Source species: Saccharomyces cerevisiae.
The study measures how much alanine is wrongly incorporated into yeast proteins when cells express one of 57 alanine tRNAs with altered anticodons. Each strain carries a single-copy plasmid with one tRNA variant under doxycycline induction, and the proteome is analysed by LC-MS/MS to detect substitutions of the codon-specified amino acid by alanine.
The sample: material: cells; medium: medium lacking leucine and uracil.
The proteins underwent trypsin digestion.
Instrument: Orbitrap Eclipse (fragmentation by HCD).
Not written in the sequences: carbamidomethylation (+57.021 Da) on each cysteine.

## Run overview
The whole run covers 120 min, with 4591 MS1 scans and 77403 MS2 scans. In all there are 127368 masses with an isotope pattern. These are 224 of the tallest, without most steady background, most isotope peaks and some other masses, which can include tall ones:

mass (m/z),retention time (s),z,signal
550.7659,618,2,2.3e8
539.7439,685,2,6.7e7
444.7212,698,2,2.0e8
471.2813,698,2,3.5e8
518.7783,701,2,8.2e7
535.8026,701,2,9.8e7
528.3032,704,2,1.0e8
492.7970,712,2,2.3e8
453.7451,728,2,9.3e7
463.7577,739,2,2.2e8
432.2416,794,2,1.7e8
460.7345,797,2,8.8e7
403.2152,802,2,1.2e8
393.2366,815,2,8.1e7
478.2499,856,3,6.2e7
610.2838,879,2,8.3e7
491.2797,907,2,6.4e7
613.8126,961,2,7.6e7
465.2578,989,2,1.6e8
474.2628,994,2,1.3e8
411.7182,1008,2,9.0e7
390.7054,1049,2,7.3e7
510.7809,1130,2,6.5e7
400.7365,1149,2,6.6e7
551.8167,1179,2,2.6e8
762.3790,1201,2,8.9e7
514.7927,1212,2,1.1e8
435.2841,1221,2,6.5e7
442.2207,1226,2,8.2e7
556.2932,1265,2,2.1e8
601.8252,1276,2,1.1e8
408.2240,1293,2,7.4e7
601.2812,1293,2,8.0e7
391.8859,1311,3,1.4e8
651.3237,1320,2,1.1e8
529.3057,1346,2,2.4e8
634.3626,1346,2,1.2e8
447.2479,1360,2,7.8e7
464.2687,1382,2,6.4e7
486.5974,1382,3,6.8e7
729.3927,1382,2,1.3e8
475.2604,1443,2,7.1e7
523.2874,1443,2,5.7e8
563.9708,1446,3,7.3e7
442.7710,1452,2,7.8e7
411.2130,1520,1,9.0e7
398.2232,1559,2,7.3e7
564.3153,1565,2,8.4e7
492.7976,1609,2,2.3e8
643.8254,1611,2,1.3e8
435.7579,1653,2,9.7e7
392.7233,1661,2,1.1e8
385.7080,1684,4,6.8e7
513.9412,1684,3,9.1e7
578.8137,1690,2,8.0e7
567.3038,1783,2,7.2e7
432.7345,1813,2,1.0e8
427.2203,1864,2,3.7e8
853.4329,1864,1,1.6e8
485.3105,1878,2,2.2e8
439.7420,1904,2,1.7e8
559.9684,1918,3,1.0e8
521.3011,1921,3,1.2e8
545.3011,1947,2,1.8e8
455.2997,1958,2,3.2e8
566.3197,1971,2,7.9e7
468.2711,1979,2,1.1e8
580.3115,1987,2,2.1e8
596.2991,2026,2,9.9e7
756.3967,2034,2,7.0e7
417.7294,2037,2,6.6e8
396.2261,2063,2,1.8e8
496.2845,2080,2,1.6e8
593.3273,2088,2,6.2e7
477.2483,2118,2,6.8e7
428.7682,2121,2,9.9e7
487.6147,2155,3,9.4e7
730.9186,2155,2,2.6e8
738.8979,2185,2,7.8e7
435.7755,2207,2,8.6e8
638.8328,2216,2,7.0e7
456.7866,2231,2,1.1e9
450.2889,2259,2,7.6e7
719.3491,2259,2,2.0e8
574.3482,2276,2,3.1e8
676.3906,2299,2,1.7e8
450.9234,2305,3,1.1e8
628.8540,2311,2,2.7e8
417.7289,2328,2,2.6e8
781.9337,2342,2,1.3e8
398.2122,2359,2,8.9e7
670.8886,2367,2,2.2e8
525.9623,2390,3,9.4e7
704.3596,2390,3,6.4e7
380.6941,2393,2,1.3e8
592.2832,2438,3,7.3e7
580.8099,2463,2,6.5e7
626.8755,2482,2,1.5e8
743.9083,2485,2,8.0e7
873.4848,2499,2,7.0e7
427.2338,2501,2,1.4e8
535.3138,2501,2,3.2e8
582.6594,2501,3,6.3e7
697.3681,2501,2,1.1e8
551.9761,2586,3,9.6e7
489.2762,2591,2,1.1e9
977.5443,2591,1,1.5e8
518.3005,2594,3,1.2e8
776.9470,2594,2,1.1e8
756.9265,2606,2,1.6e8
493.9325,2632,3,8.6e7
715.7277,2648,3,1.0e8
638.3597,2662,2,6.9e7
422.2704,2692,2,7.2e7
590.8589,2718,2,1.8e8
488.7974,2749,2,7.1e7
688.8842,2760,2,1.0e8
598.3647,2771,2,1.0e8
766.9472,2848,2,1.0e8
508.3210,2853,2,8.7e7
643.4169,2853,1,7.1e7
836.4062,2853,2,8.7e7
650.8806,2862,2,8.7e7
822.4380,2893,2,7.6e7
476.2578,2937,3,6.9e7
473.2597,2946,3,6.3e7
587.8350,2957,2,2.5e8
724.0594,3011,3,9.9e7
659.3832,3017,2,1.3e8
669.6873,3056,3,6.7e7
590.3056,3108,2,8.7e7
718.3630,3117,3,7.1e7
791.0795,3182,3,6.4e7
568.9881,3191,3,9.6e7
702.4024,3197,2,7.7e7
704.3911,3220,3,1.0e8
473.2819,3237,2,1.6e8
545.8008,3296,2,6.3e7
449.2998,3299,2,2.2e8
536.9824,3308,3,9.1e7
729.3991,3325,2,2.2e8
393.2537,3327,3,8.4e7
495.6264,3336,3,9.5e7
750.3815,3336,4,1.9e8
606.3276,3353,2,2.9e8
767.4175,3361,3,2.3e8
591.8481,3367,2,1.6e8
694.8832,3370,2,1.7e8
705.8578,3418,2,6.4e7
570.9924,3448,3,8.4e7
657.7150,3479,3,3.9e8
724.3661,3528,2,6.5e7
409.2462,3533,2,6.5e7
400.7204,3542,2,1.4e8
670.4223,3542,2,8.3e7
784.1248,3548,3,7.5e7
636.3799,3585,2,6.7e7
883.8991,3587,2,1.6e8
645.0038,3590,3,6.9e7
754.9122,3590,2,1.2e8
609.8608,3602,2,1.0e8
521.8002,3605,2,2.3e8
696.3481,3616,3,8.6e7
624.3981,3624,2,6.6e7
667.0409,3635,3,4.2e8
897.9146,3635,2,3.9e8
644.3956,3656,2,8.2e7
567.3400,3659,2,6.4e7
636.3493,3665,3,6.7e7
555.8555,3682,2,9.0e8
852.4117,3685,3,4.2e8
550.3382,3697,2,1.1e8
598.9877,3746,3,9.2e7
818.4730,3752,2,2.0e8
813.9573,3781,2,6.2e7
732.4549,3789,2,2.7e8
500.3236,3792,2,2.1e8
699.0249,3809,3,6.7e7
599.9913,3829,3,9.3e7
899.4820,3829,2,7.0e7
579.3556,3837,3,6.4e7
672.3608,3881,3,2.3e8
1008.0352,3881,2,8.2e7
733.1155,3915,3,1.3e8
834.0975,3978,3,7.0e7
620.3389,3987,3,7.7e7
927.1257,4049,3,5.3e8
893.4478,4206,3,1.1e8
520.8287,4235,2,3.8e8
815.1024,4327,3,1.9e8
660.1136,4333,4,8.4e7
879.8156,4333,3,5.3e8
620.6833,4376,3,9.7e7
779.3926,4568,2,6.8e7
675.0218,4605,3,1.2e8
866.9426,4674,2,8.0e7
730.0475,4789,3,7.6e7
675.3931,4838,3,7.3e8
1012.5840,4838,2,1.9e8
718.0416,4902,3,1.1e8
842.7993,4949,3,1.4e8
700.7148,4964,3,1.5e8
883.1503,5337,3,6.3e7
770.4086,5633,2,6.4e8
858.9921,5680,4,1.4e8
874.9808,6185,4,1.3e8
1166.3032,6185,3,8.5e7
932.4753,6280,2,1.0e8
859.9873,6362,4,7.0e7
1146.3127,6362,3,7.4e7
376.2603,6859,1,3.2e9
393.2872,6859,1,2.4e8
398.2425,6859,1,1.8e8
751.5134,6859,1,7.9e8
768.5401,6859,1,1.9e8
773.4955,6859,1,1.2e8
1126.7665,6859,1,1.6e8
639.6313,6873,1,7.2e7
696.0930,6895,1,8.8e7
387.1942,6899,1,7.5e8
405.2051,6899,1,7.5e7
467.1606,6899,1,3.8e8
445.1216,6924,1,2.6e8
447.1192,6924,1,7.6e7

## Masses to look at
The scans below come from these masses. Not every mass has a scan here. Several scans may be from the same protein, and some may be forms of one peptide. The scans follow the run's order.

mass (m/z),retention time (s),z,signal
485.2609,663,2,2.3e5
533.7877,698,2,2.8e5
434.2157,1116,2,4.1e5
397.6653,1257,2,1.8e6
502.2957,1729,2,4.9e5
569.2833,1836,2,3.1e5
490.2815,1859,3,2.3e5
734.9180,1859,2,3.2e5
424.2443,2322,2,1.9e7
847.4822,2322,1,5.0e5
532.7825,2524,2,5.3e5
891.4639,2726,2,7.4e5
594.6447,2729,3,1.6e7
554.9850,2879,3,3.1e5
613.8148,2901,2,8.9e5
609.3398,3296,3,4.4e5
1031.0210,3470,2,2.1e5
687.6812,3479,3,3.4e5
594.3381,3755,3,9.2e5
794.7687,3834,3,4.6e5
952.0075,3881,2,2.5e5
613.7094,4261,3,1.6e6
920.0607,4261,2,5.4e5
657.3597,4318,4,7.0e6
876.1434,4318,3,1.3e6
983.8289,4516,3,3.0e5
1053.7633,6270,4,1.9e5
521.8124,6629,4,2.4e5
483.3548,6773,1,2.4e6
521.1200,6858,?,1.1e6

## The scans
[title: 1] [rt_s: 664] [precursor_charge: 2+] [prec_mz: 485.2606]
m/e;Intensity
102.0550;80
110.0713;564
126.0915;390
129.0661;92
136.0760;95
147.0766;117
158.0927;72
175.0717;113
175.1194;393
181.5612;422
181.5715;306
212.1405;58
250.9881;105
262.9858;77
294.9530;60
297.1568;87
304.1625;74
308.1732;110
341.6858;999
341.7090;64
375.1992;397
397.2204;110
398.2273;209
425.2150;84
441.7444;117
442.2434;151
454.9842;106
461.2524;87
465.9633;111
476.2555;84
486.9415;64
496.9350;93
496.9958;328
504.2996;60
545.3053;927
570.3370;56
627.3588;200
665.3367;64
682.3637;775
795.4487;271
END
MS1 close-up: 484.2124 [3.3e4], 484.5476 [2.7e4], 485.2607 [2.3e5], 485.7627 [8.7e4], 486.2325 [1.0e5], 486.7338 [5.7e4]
Leading candidate: SSLHK(ac)AER (prob. 0.99)
Source protein: Tryptophan synthase (TRP5, P00931)
Annotation:
175.12 y(1)
304.16 y(2)
375.20 y(3)
545.31 y(4)
682.36 y(5)
341.69 y(5)++
795.45 y(6)
398.23 y(6)++
441.74 y(7)++
175.07 b(2)
425.22 b(4)
158.09 y(1)-NH3
665.34 y(5)-NH3
147.08 a(2)
397.22 a(4)
476.26 p-H2O++
308.17 int. HK(ac)
102.06 imm. E
110.07 imm. H
126.09 imm. K(ac)-NH3

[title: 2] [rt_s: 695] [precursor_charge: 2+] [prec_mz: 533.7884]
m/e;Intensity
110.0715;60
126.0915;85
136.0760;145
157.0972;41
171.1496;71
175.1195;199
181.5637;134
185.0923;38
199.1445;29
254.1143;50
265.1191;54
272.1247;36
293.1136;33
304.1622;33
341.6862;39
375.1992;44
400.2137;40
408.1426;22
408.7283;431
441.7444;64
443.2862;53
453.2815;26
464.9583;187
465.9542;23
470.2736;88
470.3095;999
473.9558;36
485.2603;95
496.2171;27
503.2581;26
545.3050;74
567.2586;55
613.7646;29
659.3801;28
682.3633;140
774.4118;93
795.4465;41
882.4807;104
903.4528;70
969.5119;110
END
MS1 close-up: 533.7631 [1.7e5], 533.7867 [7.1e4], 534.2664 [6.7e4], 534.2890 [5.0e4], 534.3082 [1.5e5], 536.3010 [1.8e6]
Relative to scan 1, this peptide measures about 97.06 Da heavier. The peaks in common include scan 1's y(1), y(2), y(3), y(4), y(5), y(5)++, y(6) and y(7)++. Moved by the same mass: scan 1's b(2) to 272.12 (b(3) here).
Leading candidate: PSSLHK(ac)AER (prob. 0.99)
Source protein: Tryptophan synthase (TRP5, P00931)
Annotation:
175.12 y(1)
304.16 y(2)
375.20 y(3)
545.31 y(4)
682.36 y(5)
341.69 y(5)++
795.45 y(6)
882.48 y(7)
441.74 y(7)++
969.51 y(8)
485.26 y(8)++
185.09 b(2)
272.12 b(3)
254.11 b(3)-H2O
157.10 a(2)
110.07 imm. H
126.09 imm. K(ac)-NH3

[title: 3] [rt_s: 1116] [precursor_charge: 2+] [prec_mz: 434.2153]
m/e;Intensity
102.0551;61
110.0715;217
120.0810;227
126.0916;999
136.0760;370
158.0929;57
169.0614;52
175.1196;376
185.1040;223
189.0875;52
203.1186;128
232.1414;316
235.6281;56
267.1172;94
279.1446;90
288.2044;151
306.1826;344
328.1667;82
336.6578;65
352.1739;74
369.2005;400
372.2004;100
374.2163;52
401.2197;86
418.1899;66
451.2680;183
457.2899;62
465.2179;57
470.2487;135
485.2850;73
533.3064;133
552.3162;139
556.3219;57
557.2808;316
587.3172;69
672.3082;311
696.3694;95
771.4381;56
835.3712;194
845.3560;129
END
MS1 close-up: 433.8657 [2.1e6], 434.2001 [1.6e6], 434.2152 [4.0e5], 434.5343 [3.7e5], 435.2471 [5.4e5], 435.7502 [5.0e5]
Leading candidate: EGETYIR (prob. 0.99)
Source protein: Kynureninase (BNA5, Q05979)
Annotation:
175.12 y(1)
288.20 y(2)
451.27 y(3)
552.32 y(4)
158.09 y(1)-NH3
169.06 b(2)-H2O
102.06 a(1)
136.08 imm. Y

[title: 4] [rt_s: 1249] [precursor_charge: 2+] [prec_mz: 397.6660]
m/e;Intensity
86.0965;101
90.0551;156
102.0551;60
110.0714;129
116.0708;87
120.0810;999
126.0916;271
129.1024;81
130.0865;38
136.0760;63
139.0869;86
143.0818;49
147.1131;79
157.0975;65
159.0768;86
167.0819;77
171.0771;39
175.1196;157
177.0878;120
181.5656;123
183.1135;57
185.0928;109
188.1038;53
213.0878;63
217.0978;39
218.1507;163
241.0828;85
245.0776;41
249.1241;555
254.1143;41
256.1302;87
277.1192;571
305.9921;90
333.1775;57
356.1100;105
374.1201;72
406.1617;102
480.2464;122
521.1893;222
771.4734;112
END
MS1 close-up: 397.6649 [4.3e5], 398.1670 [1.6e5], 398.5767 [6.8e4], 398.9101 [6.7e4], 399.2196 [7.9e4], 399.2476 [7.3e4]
Leading candidate: FEEDPSA (prob. 0.80)
Source protein: Tryptophan synthase (TRP5, P00931), if the peptide is right
Annotation:
90.06 y(1)
177.09 y(2)
277.12 b(2)
406.16 b(3)
521.19 b(4)
159.08 y(2)-H2O
256.13 y(3)-H2O
249.12 a(2)
157.10 int. PS-CO
167.08 int. PS-H2O
185.09 int. PS
213.09 int. DP
245.08 int. ED
356.11 int. EED-H2O
374.12 int. EED
102.06 imm. E
120.08 imm. F

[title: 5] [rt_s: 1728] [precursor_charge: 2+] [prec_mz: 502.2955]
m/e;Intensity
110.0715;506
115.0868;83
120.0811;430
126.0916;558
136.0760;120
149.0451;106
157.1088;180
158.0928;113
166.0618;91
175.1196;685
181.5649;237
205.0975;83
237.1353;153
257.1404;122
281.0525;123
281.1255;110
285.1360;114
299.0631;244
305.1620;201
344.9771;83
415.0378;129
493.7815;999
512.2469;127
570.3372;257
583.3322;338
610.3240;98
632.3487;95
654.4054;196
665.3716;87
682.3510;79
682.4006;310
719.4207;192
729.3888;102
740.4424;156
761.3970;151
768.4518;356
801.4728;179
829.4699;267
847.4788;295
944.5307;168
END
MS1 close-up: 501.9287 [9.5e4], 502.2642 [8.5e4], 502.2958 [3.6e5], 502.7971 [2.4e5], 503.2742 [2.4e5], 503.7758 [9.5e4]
Leading candidate: RQALNVFR (prob. 0.99)
Source protein: Tryptophan synthase (TRP5, P00931)
Annotation:
175.12 y(1)
719.42 y(6)
847.48 y(7)
583.33 b(5)
682.40 b(6)
829.47 b(7)
157.11 y(1)-H2O
158.09 y(1)-NH3
305.16 y(2)-NH3
665.37 b(6)-NH3
654.41 a(6)
801.47 a(7)
493.78 p-NH3++
120.08 imm. F

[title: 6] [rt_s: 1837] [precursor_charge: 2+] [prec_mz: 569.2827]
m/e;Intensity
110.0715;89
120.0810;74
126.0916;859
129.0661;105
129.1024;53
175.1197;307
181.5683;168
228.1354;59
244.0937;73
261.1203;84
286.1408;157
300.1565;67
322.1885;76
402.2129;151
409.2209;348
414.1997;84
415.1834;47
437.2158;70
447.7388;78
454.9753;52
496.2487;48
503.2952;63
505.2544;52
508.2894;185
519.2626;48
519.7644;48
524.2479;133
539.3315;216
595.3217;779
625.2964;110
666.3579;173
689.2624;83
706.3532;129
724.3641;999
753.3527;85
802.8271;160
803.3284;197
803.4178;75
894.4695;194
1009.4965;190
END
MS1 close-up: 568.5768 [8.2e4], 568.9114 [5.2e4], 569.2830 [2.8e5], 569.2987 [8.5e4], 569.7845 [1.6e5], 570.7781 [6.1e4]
Leading candidate: GADK(ac)ESVSFR (prob. 0.99)
Source protein: Protein HRI1 (HRI1, Q05905)
Annotation:
175.12 y(1)
322.19 y(2)
409.22 y(3)
508.29 y(4)
595.32 y(5)
724.36 y(6)
894.47 y(7)
447.74 y(7)++
1009.50 y(8)
505.25 y(8)++
129.07 b(2)
244.09 b(3)
414.20 b(4)
706.35 y(6)-H2O
496.25 y(8)-H2O++
286.14 int. DK(ac)
300.16 int. K(ac)E
415.18 int. DK(ac)E
120.08 imm. F
126.09 imm. K(ac)-NH3

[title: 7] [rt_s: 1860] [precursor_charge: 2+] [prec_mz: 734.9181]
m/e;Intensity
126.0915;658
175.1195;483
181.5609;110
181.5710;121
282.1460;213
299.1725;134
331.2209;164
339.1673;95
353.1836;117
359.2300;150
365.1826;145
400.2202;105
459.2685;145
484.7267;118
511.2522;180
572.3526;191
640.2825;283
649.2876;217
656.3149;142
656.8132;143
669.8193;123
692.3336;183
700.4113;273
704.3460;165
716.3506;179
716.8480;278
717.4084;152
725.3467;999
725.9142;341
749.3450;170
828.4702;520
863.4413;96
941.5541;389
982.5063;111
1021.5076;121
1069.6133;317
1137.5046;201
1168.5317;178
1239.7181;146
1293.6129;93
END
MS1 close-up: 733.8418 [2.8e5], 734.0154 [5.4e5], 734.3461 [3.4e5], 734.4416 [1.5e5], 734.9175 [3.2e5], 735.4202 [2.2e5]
Leading candidate: QTK(ac)QIQQLNK(ac)R (prob. 0.90)
Source protein: Putative alanyl-tRNA editing protein alaX (YNL040W, P53960)
Annotation:
175.12 y(1)
459.27 y(3)
572.35 y(4)
700.41 y(5)
828.47 y(6)
941.55 y(7)
1069.61 y(8)
1239.72 y(9)
400.22 b(3)
511.25 b(4)-NH3
725.91 p-H2O++
126.09 imm. K(ac)-NH3

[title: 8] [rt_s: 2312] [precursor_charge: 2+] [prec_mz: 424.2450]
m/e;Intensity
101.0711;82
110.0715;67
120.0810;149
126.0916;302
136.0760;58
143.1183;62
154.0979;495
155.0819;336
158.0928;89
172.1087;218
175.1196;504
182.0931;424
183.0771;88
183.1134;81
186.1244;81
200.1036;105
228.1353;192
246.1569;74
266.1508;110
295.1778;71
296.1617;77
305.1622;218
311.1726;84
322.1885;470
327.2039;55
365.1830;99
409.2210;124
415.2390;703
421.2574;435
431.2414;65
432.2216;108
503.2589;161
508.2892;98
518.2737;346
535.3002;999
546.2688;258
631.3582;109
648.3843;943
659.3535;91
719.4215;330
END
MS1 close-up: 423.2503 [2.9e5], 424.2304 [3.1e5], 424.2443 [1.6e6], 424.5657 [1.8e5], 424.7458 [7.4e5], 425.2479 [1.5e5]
Leading candidate: QALNVFR (prob. 0.99)
Source protein: Tryptophan synthase (TRP5, P00931)
Annotation:
175.12 y(1)
322.19 y(2)
421.26 y(3)
535.30 y(4)
648.38 y(5)
719.42 y(6)
200.10 b(2)
158.09 y(1)-NH3
305.16 y(2)-NH3
518.27 y(4)-NH3
631.36 y(5)-NH3
182.09 b(2)-H2O
183.08 b(2)-NH3
295.18 b(3)-H2O
296.16 b(3)-NH3
409.22 b(4)-H2O
508.29 b(5)-H2O
101.07 a(1)
172.11 a(2)
415.24 p-H2O++
228.14 int. LN
327.20 int. LNV
120.08 imm. F

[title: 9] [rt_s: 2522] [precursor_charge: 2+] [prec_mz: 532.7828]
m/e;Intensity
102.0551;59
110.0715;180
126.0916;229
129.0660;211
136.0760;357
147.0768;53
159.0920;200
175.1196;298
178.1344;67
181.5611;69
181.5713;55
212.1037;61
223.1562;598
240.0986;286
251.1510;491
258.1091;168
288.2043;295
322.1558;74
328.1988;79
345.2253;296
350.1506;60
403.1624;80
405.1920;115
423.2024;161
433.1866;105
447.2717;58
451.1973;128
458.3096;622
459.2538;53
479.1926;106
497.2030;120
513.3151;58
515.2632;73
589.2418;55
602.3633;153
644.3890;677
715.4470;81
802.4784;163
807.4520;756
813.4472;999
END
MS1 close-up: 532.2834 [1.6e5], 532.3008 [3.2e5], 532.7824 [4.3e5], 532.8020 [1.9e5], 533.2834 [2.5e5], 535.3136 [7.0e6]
Leading candidate: EQYWIK(ac)R (prob. 0.99)
Source protein: Putative alanyl-tRNA editing protein alaX (YNL040W, P53960)
Annotation:
175.12 y(1)
345.23 y(2)
458.31 y(3)
644.39 y(4)
807.45 y(5)
258.11 b(2)
328.20 y(2)-NH3
240.10 b(2)-H2O
403.16 b(3)-H2O
589.24 b(4)-H2O
102.06 a(1)
322.16 int. YW-CO
350.15 int. YW
126.09 imm. K(ac)-NH3
136.08 imm. Y
159.09 imm. W

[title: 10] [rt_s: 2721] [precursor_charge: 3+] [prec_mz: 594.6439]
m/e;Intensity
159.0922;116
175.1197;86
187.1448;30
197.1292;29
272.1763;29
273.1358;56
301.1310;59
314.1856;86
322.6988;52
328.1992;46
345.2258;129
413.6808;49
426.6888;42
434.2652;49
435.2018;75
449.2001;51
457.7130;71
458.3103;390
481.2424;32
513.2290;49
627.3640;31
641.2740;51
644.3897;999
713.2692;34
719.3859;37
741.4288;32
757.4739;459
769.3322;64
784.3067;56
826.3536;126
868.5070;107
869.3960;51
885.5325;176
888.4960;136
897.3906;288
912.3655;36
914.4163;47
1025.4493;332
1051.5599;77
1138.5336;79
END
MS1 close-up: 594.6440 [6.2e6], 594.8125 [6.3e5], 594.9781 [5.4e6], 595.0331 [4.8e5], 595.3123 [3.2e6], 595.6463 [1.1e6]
Leading candidate: LTEHCQGAQIWLK(ac)R (prob. 0.99)
Source protein: Tryptophan synthase (TRP5, P00931)
Annotation:
175.12 y(1)
345.23 y(2)
458.31 y(3)
644.39 y(4)
322.70 y(4)++
757.47 y(5)
885.53 y(6)
481.24 b(4)
641.27 b(5)
769.33 b(6)
826.35 b(7)
413.68 b(7)++
897.39 b(8)
449.20 b(8)++
1025.45 b(9)
513.23 b(9)++
1138.53 b(10)
328.20 y(2)-NH3
627.36 y(4)-NH3
314.19 y(4)-NH3++
868.51 y(6)-NH3
197.13 b(2)-H2O
187.14 a(2)
869.40 a(8)
159.09 imm. W

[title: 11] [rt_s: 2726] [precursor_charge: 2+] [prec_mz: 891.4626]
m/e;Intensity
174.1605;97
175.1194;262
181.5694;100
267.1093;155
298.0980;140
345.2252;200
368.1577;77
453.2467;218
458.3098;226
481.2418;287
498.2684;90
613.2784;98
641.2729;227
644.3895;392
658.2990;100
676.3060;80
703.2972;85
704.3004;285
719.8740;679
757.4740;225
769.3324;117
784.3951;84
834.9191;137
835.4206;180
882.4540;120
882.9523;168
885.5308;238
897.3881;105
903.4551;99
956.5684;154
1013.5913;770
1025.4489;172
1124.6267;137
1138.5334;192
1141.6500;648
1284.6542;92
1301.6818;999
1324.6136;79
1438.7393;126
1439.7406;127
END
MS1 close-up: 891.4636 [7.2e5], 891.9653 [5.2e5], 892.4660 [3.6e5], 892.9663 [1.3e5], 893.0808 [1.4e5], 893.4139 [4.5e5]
The same neutral mass as scan 10, in a different charge state and at about the same time. Shared peaks include that scan's b(9), b(10), y(1), y(2), y(3), y(4), y(5) and y(6).
Leading candidate: LTEHCQGAQIWLK(ac)R (prob. 0.99)
Source protein: Tryptophan synthase (TRP5, P00931)
Annotation:
175.12 y(1)
345.23 y(2)
458.31 y(3)
644.39 y(4)
757.47 y(5)
885.53 y(6)
956.57 y(7)
1013.59 y(8)
1141.65 y(9)
1301.68 y(10)
1438.74 y(11)
719.87 y(11)++
784.40 y(12)++
834.92 y(13)++
481.24 b(4)
641.27 b(5)
769.33 b(6)
897.39 b(8)
1025.45 b(9)
1138.53 b(10)
1324.61 b(11)
1124.63 y(9)-NH3
1284.65 y(10)-NH3
453.25 a(4)
613.28 a(5)
882.45 p-H2O++
882.95 p-NH3++
267.11 int. EH
298.10 int. HC
368.16 int. TEH
835.42 y(13)++ M+1
1439.74 y(11) M+1

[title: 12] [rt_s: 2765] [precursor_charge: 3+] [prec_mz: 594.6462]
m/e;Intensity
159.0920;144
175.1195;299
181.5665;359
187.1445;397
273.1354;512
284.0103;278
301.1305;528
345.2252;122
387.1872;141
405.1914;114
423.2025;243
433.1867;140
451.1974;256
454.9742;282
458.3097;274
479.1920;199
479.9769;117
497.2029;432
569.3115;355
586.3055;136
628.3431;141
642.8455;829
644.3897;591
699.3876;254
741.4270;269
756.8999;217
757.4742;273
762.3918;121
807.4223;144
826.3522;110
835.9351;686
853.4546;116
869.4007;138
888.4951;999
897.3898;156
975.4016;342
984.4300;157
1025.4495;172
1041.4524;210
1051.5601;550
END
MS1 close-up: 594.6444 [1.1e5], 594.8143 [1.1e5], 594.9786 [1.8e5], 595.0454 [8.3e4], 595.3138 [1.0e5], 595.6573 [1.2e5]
The same neutral mass as scan 11, at another charge. The peaks in common include scan 11's b(8), b(9), y(1), y(2), y(3), y(4) and y(5).
Leading candidate: LTEHCQGAQIWLK(ac)R (prob. 0.99)
Source protein: Tryptophan synthase (TRP5, P00931)
Annotation:
175.12 y(1)
345.23 y(2)
458.31 y(3)
644.39 y(4)
757.47 y(5)
826.35 b(7)
897.39 b(8)
1025.45 b(9)
187.14 a(2)
869.40 a(8)
159.09 imm. W

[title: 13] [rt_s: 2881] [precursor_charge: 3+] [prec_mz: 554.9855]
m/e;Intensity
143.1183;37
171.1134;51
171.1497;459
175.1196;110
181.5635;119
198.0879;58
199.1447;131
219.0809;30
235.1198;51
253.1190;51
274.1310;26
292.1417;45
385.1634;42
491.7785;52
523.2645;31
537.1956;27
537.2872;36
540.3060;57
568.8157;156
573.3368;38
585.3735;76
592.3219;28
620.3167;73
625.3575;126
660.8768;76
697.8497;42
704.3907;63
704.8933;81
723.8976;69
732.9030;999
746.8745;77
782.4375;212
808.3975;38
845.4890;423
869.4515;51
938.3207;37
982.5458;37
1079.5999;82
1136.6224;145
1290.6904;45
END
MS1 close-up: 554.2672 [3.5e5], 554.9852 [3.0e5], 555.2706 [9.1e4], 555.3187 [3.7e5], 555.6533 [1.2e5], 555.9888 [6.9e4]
Leading candidate: VVGSAIGPHPYPTLVR (prob. 0.99)
Source protein: Tryptophan synthase (TRP5, P00931)
Annotation:
175.12 y(1)
585.37 y(5)
845.49 y(7)
982.55 y(8)
491.78 y(8)++
1079.60 y(9)
540.31 y(9)++
1136.62 y(10)
568.82 y(10)++
625.36 y(11)++
660.88 y(12)++
704.39 y(13)++
732.90 y(14)++
782.44 y(15)++
199.14 b(2)
723.90 y(14)-H2O++
171.15 a(2)
143.12 int. IG-CO
171.11 int. IG
235.12 int. PH
292.14 int. GPH
704.89 y(13)++ M+1

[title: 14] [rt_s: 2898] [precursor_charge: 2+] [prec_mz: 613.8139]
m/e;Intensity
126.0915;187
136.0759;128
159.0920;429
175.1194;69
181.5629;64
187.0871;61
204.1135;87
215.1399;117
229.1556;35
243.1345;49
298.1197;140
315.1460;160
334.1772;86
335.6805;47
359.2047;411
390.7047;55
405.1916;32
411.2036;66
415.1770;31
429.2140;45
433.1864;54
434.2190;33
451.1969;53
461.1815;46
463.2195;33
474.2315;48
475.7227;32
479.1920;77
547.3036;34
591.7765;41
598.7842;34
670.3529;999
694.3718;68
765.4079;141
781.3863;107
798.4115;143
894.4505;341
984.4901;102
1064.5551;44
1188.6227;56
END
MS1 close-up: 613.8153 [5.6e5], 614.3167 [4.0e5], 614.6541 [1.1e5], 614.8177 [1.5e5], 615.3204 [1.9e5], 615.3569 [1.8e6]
Leading candidate: ELWQPVDPSR (prob. 0.99)
Source protein: Protein HRI1 (HRI1, Q05905)
Annotation:
175.12 y(1)
359.20 y(3)
474.23 y(4)
670.35 y(6)
335.68 y(6)++
798.41 y(7)
984.49 y(8)
243.13 b(2)
429.21 b(3)
781.39 y(7)-NH3
390.70 y(7)-H2O++
411.20 b(3)-H2O
215.14 a(2)
315.15 int. WQ
159.09 imm. W

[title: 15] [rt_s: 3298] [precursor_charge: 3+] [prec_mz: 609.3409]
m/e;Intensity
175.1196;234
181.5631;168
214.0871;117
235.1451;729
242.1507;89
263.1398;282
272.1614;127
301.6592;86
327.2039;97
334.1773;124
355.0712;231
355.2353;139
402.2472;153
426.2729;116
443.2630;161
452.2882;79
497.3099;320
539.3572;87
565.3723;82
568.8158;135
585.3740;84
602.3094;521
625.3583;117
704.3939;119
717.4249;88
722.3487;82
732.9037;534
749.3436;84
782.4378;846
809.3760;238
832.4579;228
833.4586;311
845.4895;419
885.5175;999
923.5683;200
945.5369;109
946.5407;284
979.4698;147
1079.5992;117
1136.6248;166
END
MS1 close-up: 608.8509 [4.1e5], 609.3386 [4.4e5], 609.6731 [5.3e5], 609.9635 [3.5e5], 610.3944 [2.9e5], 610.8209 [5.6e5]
Against scan 13, this peptide measures about 163.07 Da heavier. The peaks in common include scan 13's y(7), y(9), y(10), y(10)++, y(11)++, y(13)++, y(14)++ and y(15)++.
Leading candidate: YVVGSAIGPHPYPTLVR (prob. 0.99)
Source protein: Tryptophan synthase (TRP5, P00931)
Annotation:
175.12 y(1)
585.37 y(5)
845.49 y(7)
1079.60 y(9)
1136.62 y(10)
568.82 y(10)++
625.36 y(11)++
704.39 y(13)++
732.90 y(14)++
782.44 y(15)++
263.14 b(2)
235.15 a(2)
242.15 int. AIG
272.16 int. SAI

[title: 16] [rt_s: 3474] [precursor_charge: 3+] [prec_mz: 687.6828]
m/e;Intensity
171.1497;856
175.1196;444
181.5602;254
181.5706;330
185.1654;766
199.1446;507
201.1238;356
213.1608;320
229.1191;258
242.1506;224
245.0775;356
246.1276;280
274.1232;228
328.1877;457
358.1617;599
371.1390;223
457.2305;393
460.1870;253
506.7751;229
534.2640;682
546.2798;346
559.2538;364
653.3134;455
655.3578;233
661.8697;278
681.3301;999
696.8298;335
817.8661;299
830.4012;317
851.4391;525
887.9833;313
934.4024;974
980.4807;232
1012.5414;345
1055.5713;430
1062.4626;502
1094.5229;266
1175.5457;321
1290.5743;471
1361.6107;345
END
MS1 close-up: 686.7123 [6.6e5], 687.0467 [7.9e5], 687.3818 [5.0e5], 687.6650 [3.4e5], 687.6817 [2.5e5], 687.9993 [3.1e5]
Leading candidate: EDLVIVSPNNEK(ac)FSSNAR (prob. 0.99)
Source protein: Protein HRI1 (HRI1, Q05905)
Annotation:
175.12 y(1)
534.26 y(5)
681.33 y(6)
851.44 y(7)
980.48 y(8)
1094.52 y(9)
653.31 y(11)++
696.83 y(12)++
245.08 b(2)
358.16 b(3)
457.23 b(4)
328.19 int. DLV

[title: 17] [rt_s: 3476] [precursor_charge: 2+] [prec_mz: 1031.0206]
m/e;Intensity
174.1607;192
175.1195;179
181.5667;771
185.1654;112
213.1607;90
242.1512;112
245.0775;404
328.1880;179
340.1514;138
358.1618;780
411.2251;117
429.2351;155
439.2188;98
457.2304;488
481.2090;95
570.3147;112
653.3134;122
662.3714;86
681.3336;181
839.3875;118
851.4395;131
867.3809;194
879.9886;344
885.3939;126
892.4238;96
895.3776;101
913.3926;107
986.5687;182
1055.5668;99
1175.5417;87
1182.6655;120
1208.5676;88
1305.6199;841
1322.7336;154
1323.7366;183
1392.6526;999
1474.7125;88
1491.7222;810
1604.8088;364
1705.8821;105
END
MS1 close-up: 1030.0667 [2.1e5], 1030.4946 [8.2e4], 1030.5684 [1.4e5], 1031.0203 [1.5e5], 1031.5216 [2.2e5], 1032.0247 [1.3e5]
The same neutral mass as scan 16, at another charge and at about the same time. Recurring here: scan 16's b(2), b(3), b(4), y(1), y(6), y(7) and y(11)++.
Leading candidate: EDLVIVSPNNEK(ac)FSSNAR (prob. 0.99)
Source protein: Protein HRI1 (HRI1, Q05905)
Annotation:
175.12 y(1)
681.33 y(6)
851.44 y(7)
1208.57 y(10)
1305.62 y(11)
653.31 y(11)++
1392.65 y(12)
1491.72 y(13)
1604.81 y(14)
245.08 b(2)
358.16 b(3)
457.23 b(4)
570.31 b(5)
340.15 b(3)-H2O
439.22 b(4)-H2O
429.24 a(4)
185.17 int. LV-CO
213.16 int. LV
328.19 int. DLV

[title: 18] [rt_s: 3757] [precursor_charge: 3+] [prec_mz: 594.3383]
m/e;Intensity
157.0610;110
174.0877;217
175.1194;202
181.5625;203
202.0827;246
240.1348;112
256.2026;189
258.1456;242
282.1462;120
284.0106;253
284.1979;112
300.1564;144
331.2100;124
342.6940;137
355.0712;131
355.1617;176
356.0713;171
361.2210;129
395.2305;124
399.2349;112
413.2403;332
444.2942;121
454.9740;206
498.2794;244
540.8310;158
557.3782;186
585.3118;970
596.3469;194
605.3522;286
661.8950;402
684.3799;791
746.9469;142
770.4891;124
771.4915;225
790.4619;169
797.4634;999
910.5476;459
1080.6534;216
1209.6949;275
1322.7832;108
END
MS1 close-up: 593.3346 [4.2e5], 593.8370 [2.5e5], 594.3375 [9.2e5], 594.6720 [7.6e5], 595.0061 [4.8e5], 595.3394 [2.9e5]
Leading candidate: NSSK(ac)IEK(ac)ILVSHVSR (prob. 0.90)
Source protein: Putative alanyl-tRNA editing protein alaX (YNL040W, P53960)
Annotation:
175.12 y(1)
361.22 y(3)
498.28 y(4)
585.31 y(5)
684.38 y(6)
342.69 y(6)++
797.46 y(7)
399.23 y(7)++
910.55 y(8)
1080.65 y(9)
540.83 y(9)++
1209.69 y(10)
605.35 y(10)++
1322.78 y(11)
661.90 y(11)++
746.95 y(12)++
790.46 y(13)++
202.08 b(2)
596.35 y(10)-H2O++
174.09 a(2)
240.13 int. SK(ac)-H2O
256.20 int. K(ac)I-CO
258.15 int. SK(ac)
282.15 int. EK(ac)-H2O
284.20 int. K(ac)I
300.16 int. EK(ac)
395.23 int. K(ac)IE-H2O
413.24 int. K(ac)IE

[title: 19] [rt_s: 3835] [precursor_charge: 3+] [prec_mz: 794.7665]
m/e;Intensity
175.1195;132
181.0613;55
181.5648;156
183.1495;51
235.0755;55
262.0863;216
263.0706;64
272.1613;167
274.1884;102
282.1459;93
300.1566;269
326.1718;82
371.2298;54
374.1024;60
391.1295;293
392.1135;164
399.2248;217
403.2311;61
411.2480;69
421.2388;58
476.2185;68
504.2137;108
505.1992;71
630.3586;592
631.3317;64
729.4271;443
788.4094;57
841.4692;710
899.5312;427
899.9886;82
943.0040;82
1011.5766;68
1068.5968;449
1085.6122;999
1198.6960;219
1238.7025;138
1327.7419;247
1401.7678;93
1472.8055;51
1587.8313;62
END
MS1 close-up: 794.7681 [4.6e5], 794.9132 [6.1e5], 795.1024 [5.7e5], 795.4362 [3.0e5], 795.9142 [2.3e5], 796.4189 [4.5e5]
Leading candidate: K(ac)EVVSPIDAYK(ac)GK(ac)PLGYHVR (prob. 0.90)
Source protein: Putative methyltransferase YGR283C (YGR283C, P53336)
Annotation:
175.12 y(1)
274.19 y(2)
411.25 y(3)
631.33 y(5)
841.47 y(7)
421.24 y(7)++
1011.58 y(8)
1068.60 y(9)
1238.70 y(10)
1401.77 y(11)
1472.81 y(12)
1587.83 y(13)
943.00 y(16)++
300.16 b(2)
399.22 b(3)
282.15 b(2)-H2O
272.16 a(2)
371.23 a(3)
326.17 int. PID

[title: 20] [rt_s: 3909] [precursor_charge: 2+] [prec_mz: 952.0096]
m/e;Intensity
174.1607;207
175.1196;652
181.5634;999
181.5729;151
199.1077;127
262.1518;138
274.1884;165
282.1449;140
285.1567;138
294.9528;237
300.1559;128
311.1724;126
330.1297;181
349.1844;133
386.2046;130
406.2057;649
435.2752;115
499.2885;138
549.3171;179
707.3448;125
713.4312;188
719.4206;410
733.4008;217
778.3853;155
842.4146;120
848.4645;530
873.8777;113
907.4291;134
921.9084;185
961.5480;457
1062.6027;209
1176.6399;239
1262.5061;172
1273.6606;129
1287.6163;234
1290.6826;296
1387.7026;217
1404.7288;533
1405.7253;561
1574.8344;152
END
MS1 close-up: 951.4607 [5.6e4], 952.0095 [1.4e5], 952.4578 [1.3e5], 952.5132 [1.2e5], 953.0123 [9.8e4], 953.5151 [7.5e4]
Leading candidate: LSQK(ac)NNNTIEGLNFIR (prob. 0.99)
Source protein: Protein HRI1 (HRI1, Q05905)
Annotation:
175.12 y(1)
435.28 y(3)
549.32 y(4)
719.42 y(6)
848.46 y(7)
961.55 y(8)
1062.60 y(9)
1176.64 y(10)
1290.68 y(11)
1404.73 y(12)
1574.83 y(13)
499.29 b(4)
1273.66 y(11)-NH3
1387.70 y(12)-NH3
311.17 b(3)-H2O
282.14 int. IEG-H2O
285.16 int. K(ac)N
300.16 int. IEG
386.20 int. SQK(ac)
1405.73 y(12) M+1

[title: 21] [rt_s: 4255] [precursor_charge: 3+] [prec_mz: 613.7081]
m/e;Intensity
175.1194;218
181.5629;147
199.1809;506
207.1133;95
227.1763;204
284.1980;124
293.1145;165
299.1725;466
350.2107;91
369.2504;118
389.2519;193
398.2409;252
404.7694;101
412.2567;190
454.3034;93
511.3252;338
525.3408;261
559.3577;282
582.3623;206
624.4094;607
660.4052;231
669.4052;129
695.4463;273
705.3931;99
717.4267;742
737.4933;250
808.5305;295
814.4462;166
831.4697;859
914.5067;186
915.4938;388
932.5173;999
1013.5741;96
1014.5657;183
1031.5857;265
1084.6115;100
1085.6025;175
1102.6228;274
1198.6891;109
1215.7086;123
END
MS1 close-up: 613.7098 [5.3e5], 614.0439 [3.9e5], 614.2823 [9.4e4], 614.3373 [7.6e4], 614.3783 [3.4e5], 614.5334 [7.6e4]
Leading candidate: ILGAK(ac)VIAVTNGTK(ac)TLR (prob. 0.90)
Source protein: Tryptophan synthase (TRP5, P00931)
Annotation:
175.12 y(1)
389.25 y(3)
559.36 y(4)
660.41 y(5)
717.43 y(6)
831.47 y(7)
932.52 y(8)
1031.59 y(9)
1102.62 y(10)
1215.71 y(11)
227.18 b(2)
284.20 b(3)
525.34 b(5)
624.41 b(6)
737.49 b(7)
369.25 b(7)++
808.53 b(8)
404.77 b(8)++
454.30 b(9)++
350.21 y(6)-H2O++
814.45 y(7)-NH3
914.51 y(8)-H2O
915.49 y(8)-NH3
1013.57 y(9)-H2O
1014.57 y(9)-NH3
1084.61 y(10)-H2O
1085.60 y(10)-NH3
1198.69 y(11)-NH3
199.18 a(2)
299.17 int. GAK(ac)
398.24 int. GAK(ac)V
412.26 int. LGAK(ac)

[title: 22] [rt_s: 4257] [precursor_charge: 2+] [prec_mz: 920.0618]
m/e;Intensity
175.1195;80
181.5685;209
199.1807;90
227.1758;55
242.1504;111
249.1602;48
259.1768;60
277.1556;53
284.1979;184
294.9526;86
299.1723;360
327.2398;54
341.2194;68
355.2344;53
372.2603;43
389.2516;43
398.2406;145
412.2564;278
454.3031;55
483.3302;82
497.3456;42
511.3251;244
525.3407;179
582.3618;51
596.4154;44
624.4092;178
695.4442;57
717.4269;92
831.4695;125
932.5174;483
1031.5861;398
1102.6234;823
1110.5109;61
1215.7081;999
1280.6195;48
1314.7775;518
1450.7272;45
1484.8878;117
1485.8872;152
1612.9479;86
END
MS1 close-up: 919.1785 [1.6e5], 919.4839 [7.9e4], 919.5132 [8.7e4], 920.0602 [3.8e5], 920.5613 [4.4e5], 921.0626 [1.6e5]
Same neutral mass as scan 21, in a different charge state and at about the same time. Shared peaks include that scan's y(1), y(3), y(6), y(7), y(8), y(9), y(10) and y(11).
Leading candidate: ILGAK(ac)VIAVTNGTK(ac)TLR (prob. 0.90)
Source protein: Tryptophan synthase (TRP5, P00931)
Annotation:
175.12 y(1)
389.25 y(3)
717.43 y(6)
831.47 y(7)
932.52 y(8)
1031.59 y(9)
1102.62 y(10)
1215.71 y(11)
1314.78 y(12)
1484.89 y(13)
1612.95 y(15)
227.18 b(2)
284.20 b(3)
355.23 b(4)
525.34 b(5)
624.41 b(6)
454.30 b(9)++
199.18 a(2)
327.24 a(4)
497.35 a(5)
596.42 a(6)
242.15 int. AK(ac)
299.17 int. GAK(ac)
341.22 int. AK(ac)V
398.24 int. GAK(ac)V
412.26 int. LGAK(ac)
1485.89 y(13) M+1

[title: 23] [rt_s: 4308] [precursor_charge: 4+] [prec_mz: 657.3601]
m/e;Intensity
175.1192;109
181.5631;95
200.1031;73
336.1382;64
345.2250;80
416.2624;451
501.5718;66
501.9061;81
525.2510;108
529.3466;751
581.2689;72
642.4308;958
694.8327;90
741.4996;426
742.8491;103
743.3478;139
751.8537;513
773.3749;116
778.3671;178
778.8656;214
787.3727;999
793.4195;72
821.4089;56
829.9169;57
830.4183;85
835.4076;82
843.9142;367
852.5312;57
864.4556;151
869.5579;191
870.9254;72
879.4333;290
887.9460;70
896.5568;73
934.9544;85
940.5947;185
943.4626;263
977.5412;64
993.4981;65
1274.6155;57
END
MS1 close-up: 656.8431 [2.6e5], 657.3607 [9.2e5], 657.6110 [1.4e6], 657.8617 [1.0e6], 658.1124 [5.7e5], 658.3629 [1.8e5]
Leading candidate: EDLNHTGSHK(ac)INNALAQVLLAK(ac)R (prob. 0.85)
Source protein: Tryptophan synthase (TRP5, P00931)
Annotation:
175.12 y(1)
345.23 y(2)
416.26 y(3)
529.35 y(4)
642.43 y(5)
741.50 y(6)
869.56 y(7)
940.59 y(8)
581.27 b(10)++
1274.62 b(11)
694.83 b(12)++
751.85 b(13)++
501.57 b(13)+++
787.37 b(14)++
525.25 b(14)+++
843.91 b(15)++
879.43 b(16)++
943.46 b(17)++
852.53 y(7)-NH3
742.85 b(13)-H2O++
743.35 b(13)-NH3++
778.37 b(14)-H2O++
778.87 b(14)-NH3++
835.41 b(15)-NH3++
870.93 b(16)-NH3++
934.95 b(17)-NH3++
200.10 int. AQ
501.91 b(13)+++ M+1

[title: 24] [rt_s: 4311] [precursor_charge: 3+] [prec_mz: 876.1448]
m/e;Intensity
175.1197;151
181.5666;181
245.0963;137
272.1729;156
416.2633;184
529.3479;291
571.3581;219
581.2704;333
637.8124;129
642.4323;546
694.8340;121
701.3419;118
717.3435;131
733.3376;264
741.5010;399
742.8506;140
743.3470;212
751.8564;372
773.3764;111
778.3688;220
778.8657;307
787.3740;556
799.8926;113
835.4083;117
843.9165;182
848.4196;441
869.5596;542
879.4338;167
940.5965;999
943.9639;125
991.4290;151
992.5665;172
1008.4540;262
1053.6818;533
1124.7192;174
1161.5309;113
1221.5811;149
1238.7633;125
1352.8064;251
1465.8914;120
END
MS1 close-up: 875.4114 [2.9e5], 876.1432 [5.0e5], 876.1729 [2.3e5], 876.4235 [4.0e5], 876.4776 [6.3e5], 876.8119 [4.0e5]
Same neutral mass as scan 23, in a different charge state and at about the same time. The peaks in common include scan 23's b(16)++, y(1), y(3), y(4), y(5), y(6), y(7) and y(8).
Leading candidate: EDLNHTGSHK(ac)INNALAQVLLAK(ac)R (prob. 0.90)
Source protein: Tryptophan synthase (TRP5, P00931)
Annotation:
175.12 y(1)
416.26 y(3)
529.35 y(4)
642.43 y(5)
741.50 y(6)
869.56 y(7)
940.60 y(8)
1053.68 y(9)
1124.72 y(10)
1238.76 y(11)
1352.81 y(12)
1465.89 y(13)
991.43 b(9)
1161.53 b(10)
581.27 b(10)++
637.81 b(11)++
694.83 b(12)++
751.86 b(13)++
787.37 b(14)++
843.92 b(15)++
879.43 b(16)++
742.85 b(13)-H2O++
743.35 b(13)-NH3++
778.37 b(14)-H2O++
778.87 b(14)-NH3++
835.41 b(15)-NH3++

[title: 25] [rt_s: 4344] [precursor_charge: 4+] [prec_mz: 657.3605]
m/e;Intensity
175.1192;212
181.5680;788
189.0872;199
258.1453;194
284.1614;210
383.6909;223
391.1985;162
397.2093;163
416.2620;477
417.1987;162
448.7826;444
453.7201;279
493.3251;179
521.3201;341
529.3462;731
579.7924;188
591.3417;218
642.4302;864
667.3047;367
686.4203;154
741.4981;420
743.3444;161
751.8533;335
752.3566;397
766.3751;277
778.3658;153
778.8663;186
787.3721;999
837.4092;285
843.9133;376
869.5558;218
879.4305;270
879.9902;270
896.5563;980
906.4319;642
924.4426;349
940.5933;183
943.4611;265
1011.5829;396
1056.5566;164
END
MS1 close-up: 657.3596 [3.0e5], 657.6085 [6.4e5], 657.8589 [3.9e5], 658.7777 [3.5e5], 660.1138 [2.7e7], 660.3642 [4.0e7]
Leading candidate: EDLNHTGSHK(ac)INNALAQVLLAK(ac)R (prob. 0.30)
Source protein: Tryptophan synthase (TRP5, P00931), if the peptide is right
Annotation:
175.12 y(1)
416.26 y(3)
529.35 y(4)
642.43 y(5)
741.50 y(6)
869.56 y(7)
940.59 y(8)
751.85 b(13)++
787.37 b(14)++
843.91 b(15)++
879.43 b(16)++
943.46 b(17)++
743.34 b(13)-NH3++
778.37 b(14)-H2O++
752.36 b(13)++ M+1
778.87 b(14)-H2O++ M+1

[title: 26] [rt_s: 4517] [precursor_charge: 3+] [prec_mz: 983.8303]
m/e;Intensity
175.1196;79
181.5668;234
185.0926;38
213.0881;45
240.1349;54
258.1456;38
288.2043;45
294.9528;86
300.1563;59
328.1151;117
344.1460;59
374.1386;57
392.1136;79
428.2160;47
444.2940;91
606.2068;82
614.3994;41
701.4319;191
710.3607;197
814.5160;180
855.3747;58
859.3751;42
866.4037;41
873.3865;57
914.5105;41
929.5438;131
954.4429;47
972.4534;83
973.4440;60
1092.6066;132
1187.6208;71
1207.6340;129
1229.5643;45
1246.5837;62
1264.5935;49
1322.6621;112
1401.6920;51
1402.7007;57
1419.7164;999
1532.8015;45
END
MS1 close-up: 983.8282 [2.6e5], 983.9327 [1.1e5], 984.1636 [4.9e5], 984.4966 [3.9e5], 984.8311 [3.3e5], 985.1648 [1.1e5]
Leading candidate: IGEETVDEVSTSK(ac)IPDDYDLSK(ac)GVLR (prob. 0.90)
Source protein: Putative alanyl-tRNA editing protein alaX (YNL040W, P53960)
Annotation:
175.12 y(1)
288.20 y(2)
444.29 y(4)
614.40 y(5)
701.43 y(6)
814.52 y(7)
929.54 y(8)
1092.61 y(9)
1207.63 y(10)
1322.66 y(11)
1419.72 y(12)
710.36 y(12)++
1532.80 y(13)
300.16 b(3)
873.39 b(8)
972.45 b(9)
1401.69 y(12)-H2O
1402.70 y(12)-NH3
855.37 b(8)-H2O
954.44 b(9)-H2O
1229.56 b(12)-H2O
185.09 int. PD-CO
213.09 int. PD
240.13 int. SK(ac)-H2O
258.15 int. SK(ac)
328.12 int. PDD
344.15 int. VDE
606.21 int. PDDYD

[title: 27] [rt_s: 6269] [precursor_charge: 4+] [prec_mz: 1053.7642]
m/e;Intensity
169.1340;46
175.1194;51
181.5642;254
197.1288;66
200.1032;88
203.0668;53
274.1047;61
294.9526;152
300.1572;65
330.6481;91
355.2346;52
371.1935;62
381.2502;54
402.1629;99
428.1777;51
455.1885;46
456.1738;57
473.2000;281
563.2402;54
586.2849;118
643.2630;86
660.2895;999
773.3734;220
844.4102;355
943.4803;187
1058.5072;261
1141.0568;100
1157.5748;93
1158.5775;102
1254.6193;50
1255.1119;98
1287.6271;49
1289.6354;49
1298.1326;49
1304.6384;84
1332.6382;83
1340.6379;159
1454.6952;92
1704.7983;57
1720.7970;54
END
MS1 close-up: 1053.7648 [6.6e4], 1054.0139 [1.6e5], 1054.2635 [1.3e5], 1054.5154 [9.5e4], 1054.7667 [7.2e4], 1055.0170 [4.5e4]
Leading candidate: no confident match

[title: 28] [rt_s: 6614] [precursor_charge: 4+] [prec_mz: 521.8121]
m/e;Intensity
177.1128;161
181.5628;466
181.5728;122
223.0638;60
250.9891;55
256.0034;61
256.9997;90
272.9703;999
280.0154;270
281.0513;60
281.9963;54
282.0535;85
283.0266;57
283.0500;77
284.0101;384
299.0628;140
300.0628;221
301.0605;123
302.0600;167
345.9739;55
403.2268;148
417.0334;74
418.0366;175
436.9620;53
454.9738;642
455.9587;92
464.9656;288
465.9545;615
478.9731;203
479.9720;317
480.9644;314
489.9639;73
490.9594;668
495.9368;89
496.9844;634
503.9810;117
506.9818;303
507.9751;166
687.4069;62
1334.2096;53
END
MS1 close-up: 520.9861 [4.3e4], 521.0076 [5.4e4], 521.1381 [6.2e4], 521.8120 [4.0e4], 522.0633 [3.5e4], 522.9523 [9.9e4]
Leading candidate: not identified

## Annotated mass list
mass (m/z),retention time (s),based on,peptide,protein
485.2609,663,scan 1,SSLHK(ac)AER,TRP5
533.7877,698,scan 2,PSSLHK(ac)AER,TRP5
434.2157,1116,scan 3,EGETYIR,BNA5
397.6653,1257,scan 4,FEEDPSA (uncertain),"TRP5, if the peptide is right"
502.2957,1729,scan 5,RQALNVFR,TRP5
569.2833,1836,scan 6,GADK(ac)ESVSFR,HRI1
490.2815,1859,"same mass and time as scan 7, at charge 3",QTK(ac)QIQQLNK(ac)R,YNL040W
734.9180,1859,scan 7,QTK(ac)QIQQLNK(ac)R,YNL040W
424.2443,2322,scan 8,QALNVFR,TRP5
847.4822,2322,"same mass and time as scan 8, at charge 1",QALNVFR,TRP5
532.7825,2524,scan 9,EQYWIK(ac)R,YNL040W
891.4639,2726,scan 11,LTEHCQGAQIWLK(ac)R,TRP5
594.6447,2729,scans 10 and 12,LTEHCQGAQIWLK(ac)R,TRP5
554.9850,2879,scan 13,VVGSAIGPHPYPTLVR,TRP5
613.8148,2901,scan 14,ELWQPVDPSR,HRI1
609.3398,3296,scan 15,YVVGSAIGPHPYPTLVR,TRP5
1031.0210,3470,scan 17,EDLVIVSPNNEK(ac)FSSNAR,HRI1
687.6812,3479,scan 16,EDLVIVSPNNEK(ac)FSSNAR,HRI1
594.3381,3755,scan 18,NSSK(ac)IEK(ac)ILVSHVSR,YNL040W
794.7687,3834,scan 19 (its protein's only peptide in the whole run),K(ac)EVVSPIDAYK(ac)GK(ac)PLGYHVR,YGR283C (rests on one peptide)
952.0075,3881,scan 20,LSQK(ac)NNNTIEGLNFIR,HRI1
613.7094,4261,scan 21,ILGAK(ac)VIAVTNGTK(ac)TLR,TRP5
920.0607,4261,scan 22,ILGAK(ac)VIAVTNGTK(ac)TLR,TRP5
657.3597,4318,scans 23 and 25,EDLNHTGSHK(ac)INNALAQVLLAK(ac)R,TRP5
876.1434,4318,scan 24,EDLNHTGSHK(ac)INNALAQVLLAK(ac)R,TRP5
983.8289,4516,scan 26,IGEETVDEVSTSK(ac)IPDDYDLSK(ac)GVLR,YNL040W
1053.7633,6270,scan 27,unknown,-
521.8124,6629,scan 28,unknown,-
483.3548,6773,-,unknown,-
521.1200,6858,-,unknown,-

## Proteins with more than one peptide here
- Scans 1, 2, 5, 8, 10, 11, 12, 13, 15, 21, 22, 23 and 24: 9 peptides of Tryptophan synthase (TRP5, P00931). These scans cover residues 352-397, 438-445, 448-464 and 483-499 of its 707 residues. Scans 4 and 25 may belong here too.
- Scans 6, 14, 16, 17 and 20: 4 peptides of Protein HRI1 (HRI1, Q05905). These scans cover residues 117-154 and 180-195 of its 244 residues.
- Scans 7, 9, 18 and 26: 4 peptides of Putative alanyl-tRNA editing protein alaX (YNL040W, P53960). These scans cover residues 76-90, 203-228 and 310-327 of its 456 residues.